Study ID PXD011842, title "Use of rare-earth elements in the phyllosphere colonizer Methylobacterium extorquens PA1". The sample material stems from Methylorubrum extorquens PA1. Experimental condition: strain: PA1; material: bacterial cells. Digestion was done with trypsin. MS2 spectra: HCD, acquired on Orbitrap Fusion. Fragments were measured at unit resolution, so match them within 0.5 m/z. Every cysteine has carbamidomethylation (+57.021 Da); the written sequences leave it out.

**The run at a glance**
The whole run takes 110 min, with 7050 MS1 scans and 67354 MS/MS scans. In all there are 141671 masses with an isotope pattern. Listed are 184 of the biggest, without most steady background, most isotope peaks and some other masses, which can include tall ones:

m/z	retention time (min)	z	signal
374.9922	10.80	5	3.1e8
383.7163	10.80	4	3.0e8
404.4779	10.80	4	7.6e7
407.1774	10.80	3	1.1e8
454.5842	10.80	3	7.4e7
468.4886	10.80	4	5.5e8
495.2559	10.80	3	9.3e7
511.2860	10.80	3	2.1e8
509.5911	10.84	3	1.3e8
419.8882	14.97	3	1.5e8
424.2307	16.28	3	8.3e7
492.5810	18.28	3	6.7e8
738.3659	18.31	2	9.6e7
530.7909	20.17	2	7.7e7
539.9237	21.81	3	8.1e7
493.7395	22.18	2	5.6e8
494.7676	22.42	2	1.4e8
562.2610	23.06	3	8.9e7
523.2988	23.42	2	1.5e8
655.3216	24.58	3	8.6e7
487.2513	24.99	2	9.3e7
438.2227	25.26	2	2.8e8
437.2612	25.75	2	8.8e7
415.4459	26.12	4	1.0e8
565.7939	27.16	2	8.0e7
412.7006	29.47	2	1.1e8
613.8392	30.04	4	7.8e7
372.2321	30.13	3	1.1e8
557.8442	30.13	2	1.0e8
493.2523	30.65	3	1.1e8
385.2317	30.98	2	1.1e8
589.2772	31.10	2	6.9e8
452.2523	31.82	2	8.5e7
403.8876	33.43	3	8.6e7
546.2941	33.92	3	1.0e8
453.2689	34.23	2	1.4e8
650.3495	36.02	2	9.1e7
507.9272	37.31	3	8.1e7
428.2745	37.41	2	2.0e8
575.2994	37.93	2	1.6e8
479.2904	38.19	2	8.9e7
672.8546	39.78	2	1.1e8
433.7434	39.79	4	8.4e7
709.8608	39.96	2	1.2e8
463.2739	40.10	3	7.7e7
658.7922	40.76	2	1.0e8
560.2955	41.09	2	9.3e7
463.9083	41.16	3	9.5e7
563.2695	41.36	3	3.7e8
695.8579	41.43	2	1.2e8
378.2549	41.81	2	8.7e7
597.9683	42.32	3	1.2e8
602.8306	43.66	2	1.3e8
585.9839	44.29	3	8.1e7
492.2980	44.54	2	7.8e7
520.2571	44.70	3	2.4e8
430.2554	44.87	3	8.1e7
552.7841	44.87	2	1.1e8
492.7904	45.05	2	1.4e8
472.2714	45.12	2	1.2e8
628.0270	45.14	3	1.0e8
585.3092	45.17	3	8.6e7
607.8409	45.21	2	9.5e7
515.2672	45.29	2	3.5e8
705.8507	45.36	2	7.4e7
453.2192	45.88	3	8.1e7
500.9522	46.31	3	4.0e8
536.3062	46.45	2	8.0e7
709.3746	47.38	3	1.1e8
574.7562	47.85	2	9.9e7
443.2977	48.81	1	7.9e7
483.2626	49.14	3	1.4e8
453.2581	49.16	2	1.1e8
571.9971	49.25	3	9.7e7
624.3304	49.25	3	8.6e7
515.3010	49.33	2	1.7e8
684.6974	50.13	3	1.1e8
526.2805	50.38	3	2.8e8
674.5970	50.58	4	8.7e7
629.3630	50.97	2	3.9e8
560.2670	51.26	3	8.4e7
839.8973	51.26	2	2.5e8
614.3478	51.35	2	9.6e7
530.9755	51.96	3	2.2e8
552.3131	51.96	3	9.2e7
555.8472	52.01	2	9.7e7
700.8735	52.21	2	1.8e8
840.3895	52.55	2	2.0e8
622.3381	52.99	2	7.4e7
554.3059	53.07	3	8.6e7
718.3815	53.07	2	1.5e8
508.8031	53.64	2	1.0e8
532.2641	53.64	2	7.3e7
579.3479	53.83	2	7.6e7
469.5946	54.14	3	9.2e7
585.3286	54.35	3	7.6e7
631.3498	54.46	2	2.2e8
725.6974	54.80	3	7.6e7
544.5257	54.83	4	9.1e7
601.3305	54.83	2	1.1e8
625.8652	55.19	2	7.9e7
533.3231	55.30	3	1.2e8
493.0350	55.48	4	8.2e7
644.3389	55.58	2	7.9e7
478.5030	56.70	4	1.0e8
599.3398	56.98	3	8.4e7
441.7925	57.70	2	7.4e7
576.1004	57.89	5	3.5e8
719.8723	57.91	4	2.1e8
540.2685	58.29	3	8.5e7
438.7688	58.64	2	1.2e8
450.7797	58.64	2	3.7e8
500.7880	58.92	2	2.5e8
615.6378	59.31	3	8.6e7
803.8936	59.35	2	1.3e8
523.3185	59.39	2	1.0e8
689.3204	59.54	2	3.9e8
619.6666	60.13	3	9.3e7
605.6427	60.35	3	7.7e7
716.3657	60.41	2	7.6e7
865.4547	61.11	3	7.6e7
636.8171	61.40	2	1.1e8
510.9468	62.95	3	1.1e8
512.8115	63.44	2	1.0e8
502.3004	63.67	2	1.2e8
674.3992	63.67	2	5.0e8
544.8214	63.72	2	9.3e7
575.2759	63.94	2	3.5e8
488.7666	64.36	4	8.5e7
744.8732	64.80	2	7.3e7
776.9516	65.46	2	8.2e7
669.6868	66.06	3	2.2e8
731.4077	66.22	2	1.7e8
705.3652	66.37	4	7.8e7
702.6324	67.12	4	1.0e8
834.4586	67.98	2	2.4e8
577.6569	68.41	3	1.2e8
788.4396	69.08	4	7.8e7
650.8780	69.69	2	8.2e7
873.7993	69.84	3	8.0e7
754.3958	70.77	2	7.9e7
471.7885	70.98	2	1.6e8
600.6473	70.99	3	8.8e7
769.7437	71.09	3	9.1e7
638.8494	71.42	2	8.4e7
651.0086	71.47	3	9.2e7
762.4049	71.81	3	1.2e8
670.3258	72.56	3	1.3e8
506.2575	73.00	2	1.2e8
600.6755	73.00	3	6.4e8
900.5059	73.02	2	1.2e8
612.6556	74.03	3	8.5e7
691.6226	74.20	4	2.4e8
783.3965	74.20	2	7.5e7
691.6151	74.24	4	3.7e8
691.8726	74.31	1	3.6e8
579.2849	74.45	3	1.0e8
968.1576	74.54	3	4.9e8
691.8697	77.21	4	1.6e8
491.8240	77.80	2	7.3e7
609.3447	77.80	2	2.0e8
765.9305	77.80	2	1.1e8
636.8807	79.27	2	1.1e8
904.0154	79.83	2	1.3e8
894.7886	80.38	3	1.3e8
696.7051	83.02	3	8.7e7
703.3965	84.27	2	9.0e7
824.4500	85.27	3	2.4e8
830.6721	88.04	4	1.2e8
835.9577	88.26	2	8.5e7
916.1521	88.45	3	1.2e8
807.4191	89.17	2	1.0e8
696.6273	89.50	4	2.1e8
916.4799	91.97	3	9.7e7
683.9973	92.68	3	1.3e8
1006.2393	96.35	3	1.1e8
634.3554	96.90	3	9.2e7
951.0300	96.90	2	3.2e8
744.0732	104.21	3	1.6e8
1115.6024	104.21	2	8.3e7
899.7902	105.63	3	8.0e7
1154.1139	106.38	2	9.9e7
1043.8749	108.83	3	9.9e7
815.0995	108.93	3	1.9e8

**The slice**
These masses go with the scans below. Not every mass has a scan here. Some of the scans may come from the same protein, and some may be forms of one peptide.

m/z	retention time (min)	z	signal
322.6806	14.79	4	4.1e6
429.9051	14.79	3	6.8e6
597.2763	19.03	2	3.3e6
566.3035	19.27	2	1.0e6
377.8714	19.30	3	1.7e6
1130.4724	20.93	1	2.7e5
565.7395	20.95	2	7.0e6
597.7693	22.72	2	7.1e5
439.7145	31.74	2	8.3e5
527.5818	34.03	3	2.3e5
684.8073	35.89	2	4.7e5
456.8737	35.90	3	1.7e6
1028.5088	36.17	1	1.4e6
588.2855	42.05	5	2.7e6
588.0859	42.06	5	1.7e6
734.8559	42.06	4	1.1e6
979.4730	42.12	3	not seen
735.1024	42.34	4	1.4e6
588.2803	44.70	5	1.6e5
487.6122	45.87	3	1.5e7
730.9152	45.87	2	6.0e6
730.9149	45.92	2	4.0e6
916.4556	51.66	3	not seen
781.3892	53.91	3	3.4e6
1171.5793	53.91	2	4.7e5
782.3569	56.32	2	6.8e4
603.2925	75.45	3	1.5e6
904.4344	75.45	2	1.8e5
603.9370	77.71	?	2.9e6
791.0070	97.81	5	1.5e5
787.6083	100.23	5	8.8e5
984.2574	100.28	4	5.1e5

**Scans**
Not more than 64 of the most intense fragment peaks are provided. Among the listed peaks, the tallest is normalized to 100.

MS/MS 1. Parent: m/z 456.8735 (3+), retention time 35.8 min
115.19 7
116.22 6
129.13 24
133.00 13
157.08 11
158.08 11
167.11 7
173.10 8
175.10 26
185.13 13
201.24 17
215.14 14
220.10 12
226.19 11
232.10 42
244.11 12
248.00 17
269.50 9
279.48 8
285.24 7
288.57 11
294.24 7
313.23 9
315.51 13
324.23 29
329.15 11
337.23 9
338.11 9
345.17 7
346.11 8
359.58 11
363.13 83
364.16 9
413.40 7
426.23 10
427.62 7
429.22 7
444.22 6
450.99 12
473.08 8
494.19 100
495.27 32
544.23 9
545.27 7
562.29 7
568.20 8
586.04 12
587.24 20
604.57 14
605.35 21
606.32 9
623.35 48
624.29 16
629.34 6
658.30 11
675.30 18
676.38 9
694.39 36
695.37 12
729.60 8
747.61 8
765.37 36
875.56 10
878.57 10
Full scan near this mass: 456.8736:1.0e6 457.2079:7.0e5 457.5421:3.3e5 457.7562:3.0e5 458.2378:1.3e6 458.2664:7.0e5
Labelled peaks: 133.00 is a(1)+; 157.08 is y(1)-H2O+; 175.10 is y(1)+; 215.14 is y(2)-NH3+; 220.10 is a(2)+; 232.10 is y(2)+; 248.00 is b(2)+; 329.15 is b(6)-H2O++; 338.11 is b(6)++; 346.11 is y(3)-NH3+; 363.13 is y(3)+ or b(3)+; 429.22 is b(8)-H2O++; 450.99 is prec-H2O+++; 473.08 is b(4)-H2O+; 494.19 is y(4)+; 495.27 is y(4)+ M+1; 587.24 is b(5)-NH3+; 623.35 is y(5)+; 624.29 is y(5)+ M+1; 675.30 is b(6)+; 676.38 is b(6)+ M+1; 694.39 is y(6)+; 695.37 is y(6)+ M+1; 765.37 is y(7)+
Top hit: CSDKLAAEMMGR 99%

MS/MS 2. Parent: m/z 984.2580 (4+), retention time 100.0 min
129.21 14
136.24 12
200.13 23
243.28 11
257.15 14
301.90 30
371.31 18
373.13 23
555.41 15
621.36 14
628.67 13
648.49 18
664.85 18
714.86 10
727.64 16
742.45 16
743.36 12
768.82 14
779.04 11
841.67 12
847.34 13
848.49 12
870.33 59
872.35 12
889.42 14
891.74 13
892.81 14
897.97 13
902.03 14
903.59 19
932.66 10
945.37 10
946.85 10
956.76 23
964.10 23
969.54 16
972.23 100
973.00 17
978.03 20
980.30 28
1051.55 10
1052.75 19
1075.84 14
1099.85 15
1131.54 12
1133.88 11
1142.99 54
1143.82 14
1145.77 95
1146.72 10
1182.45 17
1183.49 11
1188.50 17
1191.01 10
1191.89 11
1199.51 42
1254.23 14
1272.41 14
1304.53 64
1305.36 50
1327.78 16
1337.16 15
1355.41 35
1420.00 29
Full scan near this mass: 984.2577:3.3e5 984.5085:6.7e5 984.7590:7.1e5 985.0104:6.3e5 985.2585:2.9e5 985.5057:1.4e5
Labelled peaks: 136.24 is Imm-Y; 301.90 is b(3)+; 373.13 is b(4)+; 742.45 is y(7)+ or b(8)+; 872.35 is y(8)-NH3+; 889.42 is y(8)+; 903.59 is y(24)+++; 1142.99 is y(20)++; 1199.51 is y(21)++; 1254.23 is b(35)+++; 1304.53 is y(23)++; 1327.78 is b(13)+
Top hit: GLMAKPSGEIIETPIISNFKEGLDVLEYFNSTHGAR 90%

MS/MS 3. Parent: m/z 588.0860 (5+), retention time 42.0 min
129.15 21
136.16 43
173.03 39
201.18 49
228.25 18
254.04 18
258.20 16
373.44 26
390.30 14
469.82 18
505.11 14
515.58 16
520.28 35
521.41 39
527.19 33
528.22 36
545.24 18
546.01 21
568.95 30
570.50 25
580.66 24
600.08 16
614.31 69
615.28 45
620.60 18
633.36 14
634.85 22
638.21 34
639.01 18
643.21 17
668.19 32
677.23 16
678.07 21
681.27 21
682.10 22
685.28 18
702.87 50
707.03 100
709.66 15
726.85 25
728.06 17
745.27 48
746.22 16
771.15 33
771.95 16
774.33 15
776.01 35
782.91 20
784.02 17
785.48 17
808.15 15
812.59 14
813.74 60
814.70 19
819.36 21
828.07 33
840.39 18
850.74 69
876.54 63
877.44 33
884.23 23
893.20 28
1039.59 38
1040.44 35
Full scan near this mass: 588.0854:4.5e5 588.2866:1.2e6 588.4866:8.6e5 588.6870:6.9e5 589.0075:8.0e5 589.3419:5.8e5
Labelled peaks: 136.16 is Imm-Y; 173.03 is a(2)+; 201.18 is b(2)+; 228.25 is y(2)-H2O+; 373.44 is y(7)++; 390.30 is y(4)+; 520.28 is y(9)++; 527.19 is y(5)+; 570.50 is y(15)+++; 614.31 is y(6)+; 620.60 is y(11)++; 726.85 is y(13)++; 745.27 is y(7)+; 746.22 is y(7)+ M+1; 813.74 is y(22)+++; 876.54 is y(8)+; 877.44 is y(8)+ M+1; 893.20 is b(17)++; 1039.59 is y(9)+
Top hit: ISAVQKDENGADKQVNSIYMMSHSGAR 99%

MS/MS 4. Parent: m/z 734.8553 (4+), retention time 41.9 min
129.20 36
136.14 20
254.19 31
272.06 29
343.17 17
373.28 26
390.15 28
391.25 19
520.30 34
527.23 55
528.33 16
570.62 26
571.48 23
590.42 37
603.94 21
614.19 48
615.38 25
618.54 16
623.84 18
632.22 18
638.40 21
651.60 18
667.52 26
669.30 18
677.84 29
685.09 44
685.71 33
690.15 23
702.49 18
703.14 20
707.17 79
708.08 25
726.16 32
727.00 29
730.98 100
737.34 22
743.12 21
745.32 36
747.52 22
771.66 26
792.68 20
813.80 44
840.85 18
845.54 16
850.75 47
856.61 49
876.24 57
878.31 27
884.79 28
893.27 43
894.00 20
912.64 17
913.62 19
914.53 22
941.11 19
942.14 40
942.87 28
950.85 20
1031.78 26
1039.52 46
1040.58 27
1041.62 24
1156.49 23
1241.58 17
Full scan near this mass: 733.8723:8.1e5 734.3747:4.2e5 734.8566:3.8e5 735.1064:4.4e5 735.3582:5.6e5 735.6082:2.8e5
The same neutral mass as scan 3, in a different charge state and at about the same time. Shared peaks include scan 3's y(4)+, y(5)+, y(6)+, y(7)+, y(8)+, y(9)+, y(9)++ and y(15)+++.
Labelled peaks: 136.14 is Imm-Y; 254.19 is b(3)-H2O+; 272.06 is b(3)+; 343.17 is a(4)+; 373.28 is y(7)++ or y(4)-NH3+; 390.15 is y(4)+; 520.30 is y(9)++; 527.23 is y(5)+; 528.33 is y(5)+ M+1; 570.62 is y(15)+++; 614.19 is y(6)+; 615.38 is y(6)+ M+1; 651.60 is y(18)+++; 743.12 is b(14)++; 745.32 is y(7)+; 792.68 is b(15)++; 876.24 is y(8)+; 893.27 is b(17)++; 912.64 is y(16)++; 942.14 is y(26)+++; 1039.52 is y(9)+; 1040.58 is y(9)+ M+1
Top hit: ISAVQKDENGADKQVNSIYMMSHSGAR 99%

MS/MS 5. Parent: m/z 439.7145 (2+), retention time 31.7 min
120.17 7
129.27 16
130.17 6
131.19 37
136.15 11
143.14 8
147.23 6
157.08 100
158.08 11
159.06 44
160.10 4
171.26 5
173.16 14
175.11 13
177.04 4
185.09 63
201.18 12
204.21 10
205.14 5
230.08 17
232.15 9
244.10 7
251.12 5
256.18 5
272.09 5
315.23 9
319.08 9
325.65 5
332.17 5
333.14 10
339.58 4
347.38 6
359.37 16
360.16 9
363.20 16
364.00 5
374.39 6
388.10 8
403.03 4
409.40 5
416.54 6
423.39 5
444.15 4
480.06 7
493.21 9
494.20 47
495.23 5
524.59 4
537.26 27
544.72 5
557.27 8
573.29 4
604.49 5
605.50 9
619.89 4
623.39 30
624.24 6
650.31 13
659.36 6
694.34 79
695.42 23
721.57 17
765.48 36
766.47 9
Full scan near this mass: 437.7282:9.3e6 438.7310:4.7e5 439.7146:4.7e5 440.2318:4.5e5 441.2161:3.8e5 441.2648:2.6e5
Against scan 1, the neutral mass is about 490.18 Da lighter. Shared peaks include scan 1's y(1)+, y(2)+, y(4)+, y(5)+, y(6)+ and y(7)+. Moved by the same mass: scan 1's b(6)+ to 185.09 (b(2)+ here).
Labelled peaks: 157.08 is a(2)+ or y(1)-H2O+; 175.11 is y(1)+; 185.09 is b(2)+; 232.15 is y(2)+; 256.18 is b(3)+; 363.20 is y(3)+; 364.00 is y(3)+ M+1; 494.20 is y(4)+; 495.23 is y(4)+ M+1; 623.39 is y(5)+; 624.24 is y(5)+ M+1; 694.34 is y(6)+; 695.42 is y(6)+ M+1; 765.48 is y(7)+; 766.47 is y(7)+ M+1
Top hit: LAAEMMGR 99%

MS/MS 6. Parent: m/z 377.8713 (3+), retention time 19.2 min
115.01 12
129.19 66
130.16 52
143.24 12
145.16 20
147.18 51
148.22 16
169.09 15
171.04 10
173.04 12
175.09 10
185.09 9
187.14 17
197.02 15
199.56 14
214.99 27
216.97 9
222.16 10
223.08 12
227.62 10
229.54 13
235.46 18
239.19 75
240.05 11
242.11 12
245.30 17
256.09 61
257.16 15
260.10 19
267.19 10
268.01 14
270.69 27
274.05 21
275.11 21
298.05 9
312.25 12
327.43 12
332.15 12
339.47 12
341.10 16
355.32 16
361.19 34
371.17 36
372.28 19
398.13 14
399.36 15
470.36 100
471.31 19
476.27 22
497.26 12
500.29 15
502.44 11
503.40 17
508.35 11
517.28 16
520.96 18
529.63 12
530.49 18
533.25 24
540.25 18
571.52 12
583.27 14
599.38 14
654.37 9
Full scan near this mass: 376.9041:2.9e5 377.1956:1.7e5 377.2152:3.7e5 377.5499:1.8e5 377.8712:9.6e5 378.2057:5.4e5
Labelled peaks: 147.18 is y(1)+; 256.09 is b(2)+; 260.10 is y(2)+; 267.19 is y(5)++; 355.32 is b(3)+; 361.19 is y(3)+; 470.36 is b(4)+; 471.31 is b(4)+ M+1; 476.27 is y(4)+; 533.25 is y(5)+; 599.38 is b(5)+
Top hit: VRVDEGDTIK 99%

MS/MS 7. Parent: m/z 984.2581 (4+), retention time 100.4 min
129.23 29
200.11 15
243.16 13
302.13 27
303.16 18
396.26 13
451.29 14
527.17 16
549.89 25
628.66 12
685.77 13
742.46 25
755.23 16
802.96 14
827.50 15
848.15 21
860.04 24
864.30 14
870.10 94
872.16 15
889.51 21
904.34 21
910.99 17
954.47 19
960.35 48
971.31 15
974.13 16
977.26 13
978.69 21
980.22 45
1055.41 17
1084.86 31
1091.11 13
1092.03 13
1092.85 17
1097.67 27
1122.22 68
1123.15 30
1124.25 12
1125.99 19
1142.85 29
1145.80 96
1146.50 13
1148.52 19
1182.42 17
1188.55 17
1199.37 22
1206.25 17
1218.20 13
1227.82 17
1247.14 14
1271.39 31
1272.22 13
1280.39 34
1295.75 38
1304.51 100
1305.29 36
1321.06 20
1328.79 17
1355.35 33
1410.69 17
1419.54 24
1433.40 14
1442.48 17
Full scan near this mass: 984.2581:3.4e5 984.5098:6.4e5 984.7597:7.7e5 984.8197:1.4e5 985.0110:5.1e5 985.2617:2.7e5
The same precursor as scan 2 and at about the same time. Recurring here: scan 2's b(3)+, y(8)+, y(20)++, y(21)++ and y(23)++.
Labelled peaks: 302.13 is b(3)+; 742.46 is y(7)+ or b(8)+; 848.15 is b(24)+++; 889.51 is y(8)+; 1097.67 is b(11)+; 1142.85 is y(20)++; 1199.37 is y(21)++; 1271.39 is b(24)++; 1304.51 is y(23)++; 1321.06 is b(25)++; 1419.54 is y(25)++
Top hit: GLMAKPSGEIIETPIISNFKEGLDVLEYFNSTHGAR 90%

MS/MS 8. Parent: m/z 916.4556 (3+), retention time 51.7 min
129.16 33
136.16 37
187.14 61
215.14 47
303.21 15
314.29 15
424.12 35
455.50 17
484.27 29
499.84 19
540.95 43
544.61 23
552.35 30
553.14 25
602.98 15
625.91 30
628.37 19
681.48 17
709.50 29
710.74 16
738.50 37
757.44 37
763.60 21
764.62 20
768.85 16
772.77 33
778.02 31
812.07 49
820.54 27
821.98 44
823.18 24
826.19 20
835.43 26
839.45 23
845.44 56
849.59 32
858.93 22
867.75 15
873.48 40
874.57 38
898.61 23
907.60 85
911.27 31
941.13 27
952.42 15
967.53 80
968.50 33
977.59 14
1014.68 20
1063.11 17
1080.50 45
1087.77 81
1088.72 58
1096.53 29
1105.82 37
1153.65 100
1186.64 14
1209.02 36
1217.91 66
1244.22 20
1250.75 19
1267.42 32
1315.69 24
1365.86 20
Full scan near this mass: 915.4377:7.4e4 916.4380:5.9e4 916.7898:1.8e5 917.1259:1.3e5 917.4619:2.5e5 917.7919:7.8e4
Labelled peaks: 129.16 is y(1)-H2O+; 136.16 is Imm-Y; 187.14 is a(2)+; 215.14 is b(2)+; 314.29 is b(3)+; 424.12 is y(3)+; 484.27 is y(8)++; 540.95 is y(9)++; 552.35 is y(4)+; 625.91 is y(11)++; 681.48 is y(5)+; 738.50 is y(6)+; 768.85 is b(13)-H2O++; 778.02 is b(13)++; 821.98 is y(14)++; 845.44 is y(21)+++; 849.59 is b(7)+; 967.53 is y(8)+; 968.50 is y(8)+ M+1; 977.59 is b(8)+; 1014.68 is y(17)++; 1080.50 is y(9)+; 1105.82 is b(9)+; 1153.65 is y(19)++; 1217.91 is y(20)++; 1244.22 is b(21)++; 1250.75 is y(11)+; 1267.42 is y(21)++; 1365.86 is y(12)+
Top hit: TLVKDYEQQYNDGLITQGEKYNK 99%

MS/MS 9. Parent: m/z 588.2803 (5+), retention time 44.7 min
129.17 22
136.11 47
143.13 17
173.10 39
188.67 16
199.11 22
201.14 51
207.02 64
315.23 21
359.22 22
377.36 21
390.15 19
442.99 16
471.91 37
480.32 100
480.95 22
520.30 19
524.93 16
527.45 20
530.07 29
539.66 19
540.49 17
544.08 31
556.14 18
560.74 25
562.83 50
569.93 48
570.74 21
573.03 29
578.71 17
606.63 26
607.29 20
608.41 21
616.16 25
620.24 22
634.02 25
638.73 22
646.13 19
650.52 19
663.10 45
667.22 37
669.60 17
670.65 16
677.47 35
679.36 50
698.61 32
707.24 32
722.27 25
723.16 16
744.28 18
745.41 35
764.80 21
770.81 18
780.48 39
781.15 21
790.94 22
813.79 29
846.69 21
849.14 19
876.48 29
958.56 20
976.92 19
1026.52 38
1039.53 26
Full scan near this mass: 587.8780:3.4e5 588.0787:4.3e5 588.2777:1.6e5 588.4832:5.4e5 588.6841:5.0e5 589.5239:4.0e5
Against scan 3, this peptide measures about 0.97 Da heavier. The peaks in common include that scan's b(2)+, y(4)+, y(5)+, y(7)+, y(8)+, y(9)+ and y(9)++.
Labelled peaks: 136.11 is Imm-Y; 173.10 is a(2)+; 201.14 is b(2)+; 390.15 is y(4)+; 520.30 is y(9)++; 527.45 is y(5)+; 634.02 is b(18)+++; 677.47 is y(12)++; 679.36 is b(13)++; 745.41 is y(7)+; 790.94 is y(14)++; 876.48 is y(8)+; 958.56 is a(9)+; 976.92 is y(18)++; 1026.52 is b(10)-NH3+; 1039.53 is y(9)+
Top hit: ISAVQKDEN[Deamidated]GADKQVNSIYMMSHSGAR 65%; or ISAVQ[Deamidated]KDENGADKQVNSIYMMSHSGAR 5%; or anything else 30%

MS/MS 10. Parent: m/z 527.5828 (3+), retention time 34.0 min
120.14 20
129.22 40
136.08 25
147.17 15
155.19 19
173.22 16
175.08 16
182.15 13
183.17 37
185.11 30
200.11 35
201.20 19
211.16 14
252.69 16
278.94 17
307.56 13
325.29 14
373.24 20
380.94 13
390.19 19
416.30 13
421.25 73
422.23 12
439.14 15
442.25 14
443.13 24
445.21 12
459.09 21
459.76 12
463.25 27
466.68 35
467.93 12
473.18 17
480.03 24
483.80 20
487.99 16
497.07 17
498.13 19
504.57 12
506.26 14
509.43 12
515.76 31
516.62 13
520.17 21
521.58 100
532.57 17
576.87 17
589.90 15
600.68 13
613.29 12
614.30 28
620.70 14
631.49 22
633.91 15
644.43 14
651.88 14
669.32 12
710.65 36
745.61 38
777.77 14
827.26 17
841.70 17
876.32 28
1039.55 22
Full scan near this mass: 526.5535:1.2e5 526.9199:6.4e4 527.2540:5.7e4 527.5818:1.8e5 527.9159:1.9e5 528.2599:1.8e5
Against scan 4, the neutral mass is about 1355.67 Da lighter. Shared peaks include that scan's y(4)+, y(6)+, y(7)+, y(8)+, y(9)+ and y(9)++.
Labelled peaks: 136.08 is Imm-Y; 175.08 is y(1)+; 200.11 is a(2)+; 211.16 is b(2)-NH3+; 325.29 is b(3)-NH3+; 373.24 is y(7)++ or y(4)-NH3+; 390.19 is y(4)+; 520.17 is y(9)++; 521.58 is prec-H2O+++; 576.87 is y(10)++; 614.30 is y(6)+; 620.70 is y(11)++; 745.61 is y(7)+; 876.32 is y(8)+; 1039.55 is y(9)+
Top hit: QVNSIYMMSHSGAR 99%

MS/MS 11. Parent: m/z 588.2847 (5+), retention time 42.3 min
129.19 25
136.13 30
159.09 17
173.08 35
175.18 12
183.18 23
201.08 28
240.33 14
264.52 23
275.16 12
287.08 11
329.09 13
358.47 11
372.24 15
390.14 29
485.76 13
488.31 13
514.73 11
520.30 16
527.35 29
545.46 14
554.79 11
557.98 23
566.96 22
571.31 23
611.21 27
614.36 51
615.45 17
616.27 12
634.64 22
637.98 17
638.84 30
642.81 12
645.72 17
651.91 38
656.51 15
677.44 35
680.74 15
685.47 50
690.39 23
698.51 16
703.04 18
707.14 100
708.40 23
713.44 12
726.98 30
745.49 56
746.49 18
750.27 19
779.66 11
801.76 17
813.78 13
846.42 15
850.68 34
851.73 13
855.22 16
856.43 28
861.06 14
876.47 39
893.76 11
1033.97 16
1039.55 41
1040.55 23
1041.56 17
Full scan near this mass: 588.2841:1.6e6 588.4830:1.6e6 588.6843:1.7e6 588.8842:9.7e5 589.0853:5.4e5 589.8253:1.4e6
Against scan 3, this peptide measures about 0.99 Da heavier. Shared peaks include scan 3's y(4)+, y(5)+, y(6)+, y(7)+, y(8)+, y(9)+, y(9)++ and y(13)++.
Labelled peaks: 136.13 is Imm-Y; 173.08 is a(2)+; 175.18 is y(1)+; 183.18 is b(2)-H2O+; 390.14 is y(4)+; 520.30 is y(9)++; 527.35 is y(5)+; 557.98 is b(11)++; 614.36 is y(6)+; 677.44 is y(12)++; 726.98 is y(13)++; 745.49 is y(7)+; 746.49 is y(7)+ M+1; 855.22 is y(15)++; 876.47 is y(8)+; 893.76 is b(17)++; 1033.97 is y(19)++; 1039.55 is y(9)+; 1040.55 is y(9)+ M+1
Top hit: ISAVQKDEN[Deamidated]GADKQVNSIYMMSHSGAR 85%; or anything else 15%

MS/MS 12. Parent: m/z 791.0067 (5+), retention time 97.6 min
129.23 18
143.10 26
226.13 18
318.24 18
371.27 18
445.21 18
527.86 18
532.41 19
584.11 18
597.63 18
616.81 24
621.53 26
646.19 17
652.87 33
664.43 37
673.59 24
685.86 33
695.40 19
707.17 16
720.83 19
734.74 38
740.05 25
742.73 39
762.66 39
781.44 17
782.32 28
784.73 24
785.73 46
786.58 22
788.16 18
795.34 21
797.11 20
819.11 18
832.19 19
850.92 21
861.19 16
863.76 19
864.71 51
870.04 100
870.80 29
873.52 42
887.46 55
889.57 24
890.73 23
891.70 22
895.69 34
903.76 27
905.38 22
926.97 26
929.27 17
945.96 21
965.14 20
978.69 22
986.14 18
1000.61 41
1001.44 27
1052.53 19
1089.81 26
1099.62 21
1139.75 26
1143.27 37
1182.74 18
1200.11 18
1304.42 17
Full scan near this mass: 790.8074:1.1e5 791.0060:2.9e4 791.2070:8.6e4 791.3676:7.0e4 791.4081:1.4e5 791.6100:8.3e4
Labelled peaks: 143.10 is a(2)+; 318.24 is b(3)+; 371.27 is b(4)-H2O+; 695.40 is y(18)+++; 742.73 is y(7)+; 870.04 is y(23)+++; 887.46 is b(9)+; 889.57 is y(8)+; 903.76 is y(24)+++; 1000.61 is b(10)+; 1001.44 is b(10)+ M+1; 1052.53 is y(9)+; 1304.42 is y(23)++
Top hit: GLM[Oxidation]AKPSGEIIETPIISNFKEGLDVLEYFNSTHGAR at M+1 50%; or GLM[Oxidation]AKPSGEIIETPIISN[Deamidated]FKEGLDVLEYFNSTHGAR 15%; or anything else 35%

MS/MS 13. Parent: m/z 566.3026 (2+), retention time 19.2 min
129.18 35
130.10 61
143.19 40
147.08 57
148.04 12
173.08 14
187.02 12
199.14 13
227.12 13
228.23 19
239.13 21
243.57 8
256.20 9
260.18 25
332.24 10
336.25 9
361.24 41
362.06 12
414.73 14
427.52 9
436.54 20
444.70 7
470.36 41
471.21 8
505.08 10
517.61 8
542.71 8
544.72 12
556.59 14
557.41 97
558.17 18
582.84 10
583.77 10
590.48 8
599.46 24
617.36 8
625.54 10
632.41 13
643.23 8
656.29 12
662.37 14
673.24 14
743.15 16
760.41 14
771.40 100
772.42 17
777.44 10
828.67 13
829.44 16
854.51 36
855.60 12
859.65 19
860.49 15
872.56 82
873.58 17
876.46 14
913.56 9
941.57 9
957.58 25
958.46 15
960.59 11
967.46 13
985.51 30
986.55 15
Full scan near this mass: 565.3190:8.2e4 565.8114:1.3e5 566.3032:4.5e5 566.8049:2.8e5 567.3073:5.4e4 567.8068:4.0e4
The same neutral mass as scan 6, at another charge and at about the same time. The peaks in common include scan 6's b(2)+, b(4)+, b(5)+, y(1)+, y(2)+ and y(3)+.
Labelled peaks: 129.18 is y(1)-H2O+; 130.10 is y(1)-NH3+; 147.08 is y(1)+; 228.23 is a(2)+; 239.13 is b(2)-NH3+; 256.20 is b(2)+; 260.18 is y(2)+; 361.24 is y(3)+; 362.06 is y(3)+ M+1; 470.36 is b(4)+; 471.21 is b(4)+ M+1; 557.41 is prec-H2O++; 599.46 is b(5)+; 656.29 is b(6)+; 662.37 is y(6)+; 771.40 is b(7)+; 772.42 is b(7)+ M+1; 777.44 is y(7)+; 854.51 is b(8)-H2O+; 855.60 is b(8)-H2O+ M+1; 872.56 is b(8)+; 873.58 is b(8)+ M+1; 876.46 is y(8)+; 967.46 is b(9)-H2O+; 985.51 is b(9)+; 986.55 is b(9)+ M+1
Top hit: VRVDEGDTIK 99%

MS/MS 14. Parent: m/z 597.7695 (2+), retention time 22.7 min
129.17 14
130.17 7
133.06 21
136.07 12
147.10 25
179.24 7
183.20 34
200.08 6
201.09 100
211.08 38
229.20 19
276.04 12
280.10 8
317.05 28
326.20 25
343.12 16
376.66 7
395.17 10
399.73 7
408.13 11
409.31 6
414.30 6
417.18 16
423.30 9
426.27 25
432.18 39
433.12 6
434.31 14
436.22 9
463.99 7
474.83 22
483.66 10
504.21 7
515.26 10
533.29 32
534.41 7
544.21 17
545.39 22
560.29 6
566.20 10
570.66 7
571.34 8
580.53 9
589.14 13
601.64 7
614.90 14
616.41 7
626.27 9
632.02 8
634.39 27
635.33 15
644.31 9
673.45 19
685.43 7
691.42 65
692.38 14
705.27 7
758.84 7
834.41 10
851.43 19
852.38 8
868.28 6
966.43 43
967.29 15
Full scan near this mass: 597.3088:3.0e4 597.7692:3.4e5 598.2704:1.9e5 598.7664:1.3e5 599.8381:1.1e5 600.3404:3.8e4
Labelled peaks: 129.17 is y(1)-H2O+; 147.10 is y(1)+; 201.09 is a(2)+; 211.08 is b(2)-H2O+; 229.20 is b(2)+; 326.20 is b(3)-H2O+; 414.30 is y(4)-H2O+; 426.27 is y(8)++; 432.18 is y(4)+; 433.12 is y(4)+ M+1; 483.66 is y(9)++; 504.21 is b(4)+; 515.26 is y(5)-H2O+; 533.29 is y(5)+; 534.41 is y(5)+ M+1; 616.41 is y(6)-H2O+; 634.39 is y(6)+; 644.31 is b(6)-H2O+; 691.42 is y(7)+; 692.38 is y(7)+ M+1; 834.41 is y(8)-NH3+; 851.43 is y(8)+; 852.38 is y(8)+ M+1; 966.43 is y(9)+; 967.29 is y(9)+ M+1
Top hit: EVDCGTTN[Deamidated]GIK 98%

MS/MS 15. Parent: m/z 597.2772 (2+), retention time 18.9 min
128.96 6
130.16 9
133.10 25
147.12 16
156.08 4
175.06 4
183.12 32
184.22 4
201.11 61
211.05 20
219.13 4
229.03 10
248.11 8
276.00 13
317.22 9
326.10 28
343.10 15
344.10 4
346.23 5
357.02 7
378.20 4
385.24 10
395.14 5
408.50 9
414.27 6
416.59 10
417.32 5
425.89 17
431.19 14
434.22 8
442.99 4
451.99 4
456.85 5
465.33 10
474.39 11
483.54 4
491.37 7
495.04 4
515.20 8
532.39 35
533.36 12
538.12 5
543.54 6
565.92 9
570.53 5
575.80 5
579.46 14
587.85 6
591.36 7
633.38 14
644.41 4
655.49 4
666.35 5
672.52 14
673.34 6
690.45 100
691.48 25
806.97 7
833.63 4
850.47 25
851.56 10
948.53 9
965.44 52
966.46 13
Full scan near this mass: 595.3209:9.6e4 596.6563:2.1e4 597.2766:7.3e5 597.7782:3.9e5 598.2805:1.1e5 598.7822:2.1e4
Relative to scan 14, the neutral mass is about 0.98 Da lighter. Recurring here: scan 14's b(2)+, y(1)+ and y(8)++.
Labelled peaks: 130.16 is y(1)-NH3+; 147.12 is y(1)+; 201.11 is a(2)+; 211.05 is b(2)-H2O+; 229.03 is b(2)+; 317.22 is y(3)+; 326.10 is b(3)-H2O+; 414.27 is y(4)-NH3+; 425.89 is y(8)++; 431.19 is y(4)+; 474.39 is y(9)-H2O++; 515.20 is y(5)-NH3+; 532.39 is y(5)+; 533.36 is y(5)+ M+1; 633.38 is y(6)+; 690.45 is y(7)+; 691.48 is y(7)+ M+1; 850.47 is y(8)+; 851.56 is y(8)+ M+1; 965.44 is y(9)+; 966.46 is y(9)+ M+1
Top hit: EVDCGTTNGIK 99%

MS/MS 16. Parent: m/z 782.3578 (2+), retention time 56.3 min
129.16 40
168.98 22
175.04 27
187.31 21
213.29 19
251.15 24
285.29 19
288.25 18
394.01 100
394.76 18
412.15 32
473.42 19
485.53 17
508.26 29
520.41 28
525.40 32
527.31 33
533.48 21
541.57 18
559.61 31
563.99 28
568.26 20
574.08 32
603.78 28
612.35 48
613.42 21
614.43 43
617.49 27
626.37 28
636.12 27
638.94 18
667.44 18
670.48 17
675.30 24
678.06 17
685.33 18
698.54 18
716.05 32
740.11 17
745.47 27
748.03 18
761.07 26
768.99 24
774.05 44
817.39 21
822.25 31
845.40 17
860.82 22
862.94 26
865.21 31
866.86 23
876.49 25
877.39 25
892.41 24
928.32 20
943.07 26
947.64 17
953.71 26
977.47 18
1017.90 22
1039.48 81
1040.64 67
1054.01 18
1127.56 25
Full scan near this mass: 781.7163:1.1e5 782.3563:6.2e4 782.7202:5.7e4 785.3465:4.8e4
Against scan 10, the neutral mass is about 17.03 Da lighter. Shared peaks include that scan's y(1)+, y(6)+, y(7)+, y(8)+, y(9)+ and y(9)++.
Labelled peaks: 175.04 is y(1)+; 285.29 is y(3)-H2O+; 412.15 is b(4)+; 508.26 is b(5)-NH3+; 520.41 is y(9)++; 525.40 is b(5)+; 527.31 is y(5)+; 614.43 is y(6)+; 670.48 is b(6)-H2O+; 745.47 is y(7)+; 876.49 is y(8)+; 1039.48 is y(9)+; 1040.64 is y(9)+ M+1
Top hit: [Gln->pyro-Glu]-QVNSIYMMSHSGAR 99%

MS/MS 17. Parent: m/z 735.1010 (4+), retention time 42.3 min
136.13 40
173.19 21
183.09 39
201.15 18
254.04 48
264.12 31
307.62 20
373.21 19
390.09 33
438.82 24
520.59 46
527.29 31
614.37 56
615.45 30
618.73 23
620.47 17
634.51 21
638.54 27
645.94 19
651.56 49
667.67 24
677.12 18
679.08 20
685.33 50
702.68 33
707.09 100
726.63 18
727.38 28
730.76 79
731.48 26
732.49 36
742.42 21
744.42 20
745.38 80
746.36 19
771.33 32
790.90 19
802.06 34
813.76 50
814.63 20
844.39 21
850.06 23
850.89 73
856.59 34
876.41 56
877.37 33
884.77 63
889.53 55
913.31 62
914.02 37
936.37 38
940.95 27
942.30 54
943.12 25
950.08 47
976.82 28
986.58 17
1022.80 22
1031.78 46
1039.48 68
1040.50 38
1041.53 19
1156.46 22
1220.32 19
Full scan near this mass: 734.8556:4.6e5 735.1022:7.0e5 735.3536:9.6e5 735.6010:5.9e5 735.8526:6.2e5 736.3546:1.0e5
Same neutral mass as scan 11, at another charge and at about the same time. Shared peaks include that scan's y(4)+, y(5)+, y(6)+, y(7)+, y(8)+ and y(9)+.
Labelled peaks: 136.13 is Imm-Y; 173.19 is a(2)+; 201.15 is b(2)+; 307.62 is y(6)++; 373.21 is y(4)-NH3+ or y(7)++; 390.09 is y(4)+; 438.82 is y(8)++; 527.29 is y(5)+; 614.37 is y(6)+; 615.45 is y(6)+ M+1; 620.47 is y(11)++; 651.56 is y(18)+++; 730.76 is prec-H2O++++; 742.42 is b(7)+; 745.38 is y(7)+; 746.36 is y(7)+ M+1; 771.33 is y(21)+++; 790.90 is y(14)++; 813.76 is y(22)+++; 850.06 is b(16)++; 856.59 is y(23)+++; 876.41 is y(8)+; 877.37 is y(8)+ M+1; 889.53 is y(24)+++; 913.31 is y(25)+++; 940.95 is b(18)-H2O++; 942.30 is y(26)+++; 950.08 is b(18)++; 976.82 is y(18)++; 986.58 is b(9)+; 1022.80 is b(19)-H2O++; 1031.78 is b(19)++; 1039.48 is y(9)+; 1040.50 is y(9)+ M+1; 1156.46 is y(21)++; 1220.32 is y(22)++
Top hit: ISAVQKDEN[Deamidated]GADKQVNSIYMMSHSGAR 95%

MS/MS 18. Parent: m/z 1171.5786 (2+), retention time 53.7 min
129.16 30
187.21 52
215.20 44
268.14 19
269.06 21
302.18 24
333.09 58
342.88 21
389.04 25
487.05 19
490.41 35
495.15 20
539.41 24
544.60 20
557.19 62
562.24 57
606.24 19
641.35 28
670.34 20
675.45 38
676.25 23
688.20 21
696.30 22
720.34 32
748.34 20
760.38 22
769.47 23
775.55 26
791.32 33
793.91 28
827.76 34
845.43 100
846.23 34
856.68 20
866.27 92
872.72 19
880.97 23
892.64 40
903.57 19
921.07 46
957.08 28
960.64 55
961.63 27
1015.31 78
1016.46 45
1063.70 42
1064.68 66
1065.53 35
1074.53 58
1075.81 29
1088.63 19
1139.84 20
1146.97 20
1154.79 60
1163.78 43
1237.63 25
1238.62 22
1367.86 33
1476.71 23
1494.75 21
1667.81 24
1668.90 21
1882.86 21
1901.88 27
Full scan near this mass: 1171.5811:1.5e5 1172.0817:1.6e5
Compared with scan 8, this peptide measures about 405.20 Da lighter. The peaks in common include that scan's b(2)+. Moved by the same mass: scan 8's y(6)+ to 333.09 (y(3)+ here), y(8)+ to 562.24 (y(5)+ here), y(9)+ to 675.45 (y(6)+ here), y(11)+ to 845.43 (y(8)+ here), y(12)+ to 960.64 (y(9)+ here).
Labelled peaks: 129.16 is y(1)-H2O+; 187.21 is a(2)+; 215.20 is b(2)+; 333.09 is y(3)+; 539.41 is b(5)-H2O+; 557.19 is b(5)+; 562.24 is y(5)+; 675.45 is y(6)+; 720.34 is b(6)+; 845.43 is y(8)+; 846.23 is y(8)+ M+1; 960.64 is y(9)+; 961.63 is y(9)+ M+1; 1015.31 is y(17)++; 1064.68 is y(18)++; 1074.53 is y(10)+; 1237.63 is y(11)+; 1238.62 is y(11)+ M+1; 1476.71 is y(13)-NH3+; 1667.81 is b(14)+; 1668.90 is b(14)+ M+1; 1882.86 is y(16)-H2O+
Top hit: TLVKDYEQQYNDGLITQGEK 99%

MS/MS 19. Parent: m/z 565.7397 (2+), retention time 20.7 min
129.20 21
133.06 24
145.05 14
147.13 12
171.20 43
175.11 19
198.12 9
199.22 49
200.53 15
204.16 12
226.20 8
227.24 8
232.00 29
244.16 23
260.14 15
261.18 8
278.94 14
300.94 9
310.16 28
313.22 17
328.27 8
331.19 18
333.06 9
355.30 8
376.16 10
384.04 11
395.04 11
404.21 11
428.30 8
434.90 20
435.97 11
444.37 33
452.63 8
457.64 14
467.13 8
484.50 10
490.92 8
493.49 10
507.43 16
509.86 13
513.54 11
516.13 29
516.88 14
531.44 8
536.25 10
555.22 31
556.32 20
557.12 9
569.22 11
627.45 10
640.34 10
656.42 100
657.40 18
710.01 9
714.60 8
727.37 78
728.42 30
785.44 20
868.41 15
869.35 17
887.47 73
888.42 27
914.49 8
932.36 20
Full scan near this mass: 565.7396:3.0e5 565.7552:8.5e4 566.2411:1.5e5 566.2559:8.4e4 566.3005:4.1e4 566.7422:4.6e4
Labelled peaks: 145.05 is b(2)+; 175.11 is y(1)+; 226.20 is b(3)-H2O+; 244.16 is b(3)+; 355.30 is y(6)-H2O++; 376.16 is a(4)+; 404.21 is b(4)+; 444.37 is y(7)++; 555.22 is y(4)+; 656.42 is y(5)+; 657.40 is y(5)+ M+1; 727.37 is y(6)+; 728.42 is y(6)+ M+1; 869.35 is y(7)-H2O+; 887.47 is y(7)+; 888.42 is y(7)+ M+1
Top hit: SGVCATCYGR 99%

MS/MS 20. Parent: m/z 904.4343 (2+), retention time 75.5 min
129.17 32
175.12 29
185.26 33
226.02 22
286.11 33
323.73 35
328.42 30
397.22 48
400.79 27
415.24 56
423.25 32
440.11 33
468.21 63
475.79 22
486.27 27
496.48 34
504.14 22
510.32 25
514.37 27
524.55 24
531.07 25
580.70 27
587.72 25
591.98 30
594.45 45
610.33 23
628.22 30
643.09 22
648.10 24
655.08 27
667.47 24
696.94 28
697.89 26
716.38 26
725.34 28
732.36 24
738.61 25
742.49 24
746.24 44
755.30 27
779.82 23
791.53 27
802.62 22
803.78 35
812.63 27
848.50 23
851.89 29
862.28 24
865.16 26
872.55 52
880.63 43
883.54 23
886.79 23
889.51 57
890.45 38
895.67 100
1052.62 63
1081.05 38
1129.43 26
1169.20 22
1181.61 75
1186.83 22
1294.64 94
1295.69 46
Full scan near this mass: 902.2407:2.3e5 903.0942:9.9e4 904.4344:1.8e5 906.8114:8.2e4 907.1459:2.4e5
Labelled peaks: 175.12 is y(1)+; 397.22 is b(4)-H2O+; 415.24 is b(4)+; 423.25 is y(4)-NH3+; 440.11 is y(4)+; 486.27 is a(5)+; 514.37 is b(5)+; 610.33 is y(6)-H2O+ or b(6)-NH3+; 648.10 is y(11)++; 725.34 is y(7)-NH3+; 742.49 is y(7)+; 802.62 is y(14)-H2O++; 889.51 is y(8)+; 890.45 is y(8)+ M+1; 895.67 is prec-H2O++; 1052.62 is y(9)+; 1181.61 is y(10)+; 1294.64 is y(11)+; 1295.69 is y(11)+ M+1
Top hit: EGLDVLEYFNSTHGAR 99%

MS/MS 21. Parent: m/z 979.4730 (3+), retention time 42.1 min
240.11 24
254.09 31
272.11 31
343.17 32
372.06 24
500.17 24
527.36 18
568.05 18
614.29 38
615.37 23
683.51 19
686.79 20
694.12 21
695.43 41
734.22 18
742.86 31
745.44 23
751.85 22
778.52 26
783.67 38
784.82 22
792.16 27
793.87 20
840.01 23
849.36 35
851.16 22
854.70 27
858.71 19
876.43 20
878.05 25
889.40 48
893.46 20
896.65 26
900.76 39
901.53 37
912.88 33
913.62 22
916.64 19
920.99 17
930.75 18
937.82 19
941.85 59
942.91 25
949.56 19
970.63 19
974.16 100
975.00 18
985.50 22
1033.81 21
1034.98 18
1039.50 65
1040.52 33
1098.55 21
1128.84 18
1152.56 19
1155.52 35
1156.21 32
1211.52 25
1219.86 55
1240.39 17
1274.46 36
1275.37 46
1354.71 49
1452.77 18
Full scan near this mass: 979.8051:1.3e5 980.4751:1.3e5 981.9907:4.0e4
The same neutral mass as scan 3, at another charge and at about the same time. The peaks in common include scan 3's y(5)+, y(6)+, y(7)+, y(8)+ and y(9)+.
Labelled peaks: 254.09 is b(3)-H2O+; 272.11 is b(3)+; 372.06 is b(7)++ or y(4)-H2O+; 527.36 is y(5)+; 614.29 is y(6)+; 742.86 is b(14)++; 745.44 is y(7)+; 849.36 is b(16)++; 876.43 is y(8)+; 889.40 is y(24)+++; 912.88 is y(16)++ or y(25)+++; 941.85 is y(26)+++; 949.56 is b(18)++; 985.50 is b(9)+; 1033.81 is y(19)++; 1039.50 is y(9)+; 1040.52 is y(9)+ M+1; 1152.56 is y(10)+; 1155.52 is y(21)++; 1211.52 is b(12)-NH3+; 1219.86 is y(22)++; 1274.46 is b(23)++; 1452.77 is y(13)+
Top hit: ISAVQKDENGADKQVNSIYMMSHSGAR 99%

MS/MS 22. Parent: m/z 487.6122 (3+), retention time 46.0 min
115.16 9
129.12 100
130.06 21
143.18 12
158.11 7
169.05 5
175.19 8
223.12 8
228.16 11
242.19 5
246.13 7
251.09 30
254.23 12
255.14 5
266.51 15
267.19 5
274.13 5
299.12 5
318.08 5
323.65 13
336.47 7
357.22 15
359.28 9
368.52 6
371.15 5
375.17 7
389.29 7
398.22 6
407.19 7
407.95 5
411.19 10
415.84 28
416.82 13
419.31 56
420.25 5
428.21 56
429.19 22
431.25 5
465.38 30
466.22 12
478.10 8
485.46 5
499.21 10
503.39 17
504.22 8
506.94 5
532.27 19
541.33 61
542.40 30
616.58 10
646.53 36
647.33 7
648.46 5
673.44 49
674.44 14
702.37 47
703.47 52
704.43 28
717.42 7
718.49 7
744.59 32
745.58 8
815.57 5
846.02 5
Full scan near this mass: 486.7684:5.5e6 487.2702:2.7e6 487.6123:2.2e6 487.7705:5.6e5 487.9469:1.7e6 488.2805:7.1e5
Labelled peaks: 129.12 is y(1)-H2O+; 223.12 is a(2)+; 228.16 is y(2)-H2O+; 246.13 is y(2)+; 251.09 is b(2)+; 323.65 is b(6)++; 357.22 is y(3)-H2O+; 359.28 is b(7)++; 375.17 is y(3)+; 419.31 is b(4)+; 420.25 is b(4)+ M+1; 465.38 is y(9)++; 503.39 is y(4)+; 504.22 is y(4)+ M+1; 532.27 is b(5)+; 616.58 is y(5)+; 646.53 is b(6)+; 647.33 is b(6)+ M+1; 673.44 is y(6)+; 674.44 is y(6)+ M+1; 717.42 is b(7)+; 744.59 is y(7)+; 745.58 is y(7)+ M+1; 815.57 is y(8)+
Top hit: HLPAINAAGIQEVK 99%

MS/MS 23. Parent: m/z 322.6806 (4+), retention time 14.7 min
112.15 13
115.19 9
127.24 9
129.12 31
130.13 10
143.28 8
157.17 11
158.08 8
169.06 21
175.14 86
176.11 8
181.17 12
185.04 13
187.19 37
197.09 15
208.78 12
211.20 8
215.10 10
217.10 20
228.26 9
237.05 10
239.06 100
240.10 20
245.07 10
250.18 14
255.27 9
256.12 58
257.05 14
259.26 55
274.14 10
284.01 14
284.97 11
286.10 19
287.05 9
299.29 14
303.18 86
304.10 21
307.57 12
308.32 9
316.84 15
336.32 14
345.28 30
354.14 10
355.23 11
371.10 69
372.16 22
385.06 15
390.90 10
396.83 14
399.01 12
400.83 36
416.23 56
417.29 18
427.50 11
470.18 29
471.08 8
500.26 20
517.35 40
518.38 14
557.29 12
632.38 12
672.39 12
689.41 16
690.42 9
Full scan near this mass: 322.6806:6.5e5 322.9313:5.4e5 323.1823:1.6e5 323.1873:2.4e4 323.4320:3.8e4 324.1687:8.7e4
Compared with scan 6, this peptide measures about 156.10 Da heavier. Recurring here: that scan's b(2)+, b(3)+ and b(4)+. Moved by the same mass: that scan's y(1)+ to 303.18 (y(2)+ here), y(2)+ to 416.23 (y(3)+ here), y(3)+ to 517.35 (y(4)+ here), y(4)+ to 632.38 (y(5)+ here), y(5)+ to 689.41 (y(6)+ here).
Labelled peaks: 143.28 is y(2)-H2O++; 175.14 is y(1)+; 256.12 is b(2)+; 259.26 is y(4)++; 303.18 is y(2)+; 316.84 is y(5)++; 345.28 is y(6)++; 355.23 is b(3)+; 416.23 is y(3)+; 417.29 is y(3)+ M+1; 470.18 is b(4)+; 471.08 is b(4)+ M+1; 500.26 is y(4)-NH3+; 517.35 is y(4)+; 518.38 is y(4)+ M+1; 557.29 is b(10)++; 632.38 is y(5)+; 689.41 is y(6)+; 690.42 is y(6)+ M+1
Top hit: VRVDEGDTIKR 99%

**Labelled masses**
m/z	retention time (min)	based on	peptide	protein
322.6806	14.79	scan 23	VRVDEGDTIKR	rpoC
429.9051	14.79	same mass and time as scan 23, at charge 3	VRVDEGDTIKR	rpoC
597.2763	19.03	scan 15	EVDCGTTNGIK	rpoC
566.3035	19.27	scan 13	VRVDEGDTIK	rpoC
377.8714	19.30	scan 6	VRVDEGDTIK	rpoC
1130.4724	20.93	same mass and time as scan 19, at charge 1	SGVCATCYGR	rpoC
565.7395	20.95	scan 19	SGVCATCYGR	rpoC
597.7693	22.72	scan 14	EVDCGTTN[Deamidated]GIK	rpoC
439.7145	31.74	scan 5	LAAEMMGR	rpoC
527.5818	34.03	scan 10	QVNSIYMMSHSGAR	rpoC
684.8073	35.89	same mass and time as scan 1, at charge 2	CSDKLAAEMMGR	rpoC
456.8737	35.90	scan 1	CSDKLAAEMMGR	rpoC
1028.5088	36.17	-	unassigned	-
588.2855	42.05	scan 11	ISAVQKDEN[Deamidated]GADKQVNSIYMMSHSGAR	rpoC
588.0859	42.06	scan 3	ISAVQKDENGADKQVNSIYMMSHSGAR	rpoC
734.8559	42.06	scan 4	ISAVQKDENGADKQVNSIYMMSHSGAR	rpoC
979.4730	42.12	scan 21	ISAVQKDENGADKQVNSIYMMSHSGAR	rpoC
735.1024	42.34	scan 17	ISAVQKDEN[Deamidated]GADKQVNSIYMMSHSGAR	rpoC
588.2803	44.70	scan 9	ISAVQKDEN[Deamidated]GADKQVNSIYMMSHSGAR (uncertain)	rpoC, if the peptide is right
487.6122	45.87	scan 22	HLPAINAAGIQEVK	rpoC
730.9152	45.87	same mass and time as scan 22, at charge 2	HLPAINAAGIQEVK	rpoC
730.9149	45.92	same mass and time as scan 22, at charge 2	HLPAINAAGIQEVK	rpoC
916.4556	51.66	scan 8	TLVKDYEQQYNDGLITQGEKYNK	rpoC
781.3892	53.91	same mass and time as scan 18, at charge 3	TLVKDYEQQYNDGLITQGEK	rpoC
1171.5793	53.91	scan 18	TLVKDYEQQYNDGLITQGEK	rpoC
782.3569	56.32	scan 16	[Gln->pyro-Glu]-QVNSIYMMSHSGAR	rpoC
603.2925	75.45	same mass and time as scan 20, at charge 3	EGLDVLEYFNSTHGAR	rpoC
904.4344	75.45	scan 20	EGLDVLEYFNSTHGAR	rpoC
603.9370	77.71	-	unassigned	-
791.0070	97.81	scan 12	GLM[Oxidation]AKPSGEIIETPIISNFKEGLDVLEYFNSTHGAR at M+1 (only a guess)	rpoC, if the peptide is right
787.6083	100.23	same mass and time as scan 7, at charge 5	GLMAKPSGEIIETPIISNFKEGLDVLEYFNSTHGAR	rpoC
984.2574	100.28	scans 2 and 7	GLMAKPSGEIIETPIISNFKEGLDVLEYFNSTHGAR	rpoC

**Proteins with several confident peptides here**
- Scans 1, 2, 3, 4, 5, 6, 7, 8, 10, 11, 13, 14, 15, 16, 17, 18, 19, 20, 21, 22 and 23: 13 peptides of DNA-directed RNA polymerase subunit beta' (rpoC, A9W8N9, Methylorubrum extorquens). These scans cover residues 669-691, 699-737, 751-786, 817-827, 873-886, 897-906 and 1007-1017 of its 1405 residues. Scans 9 and 12 may belong here too.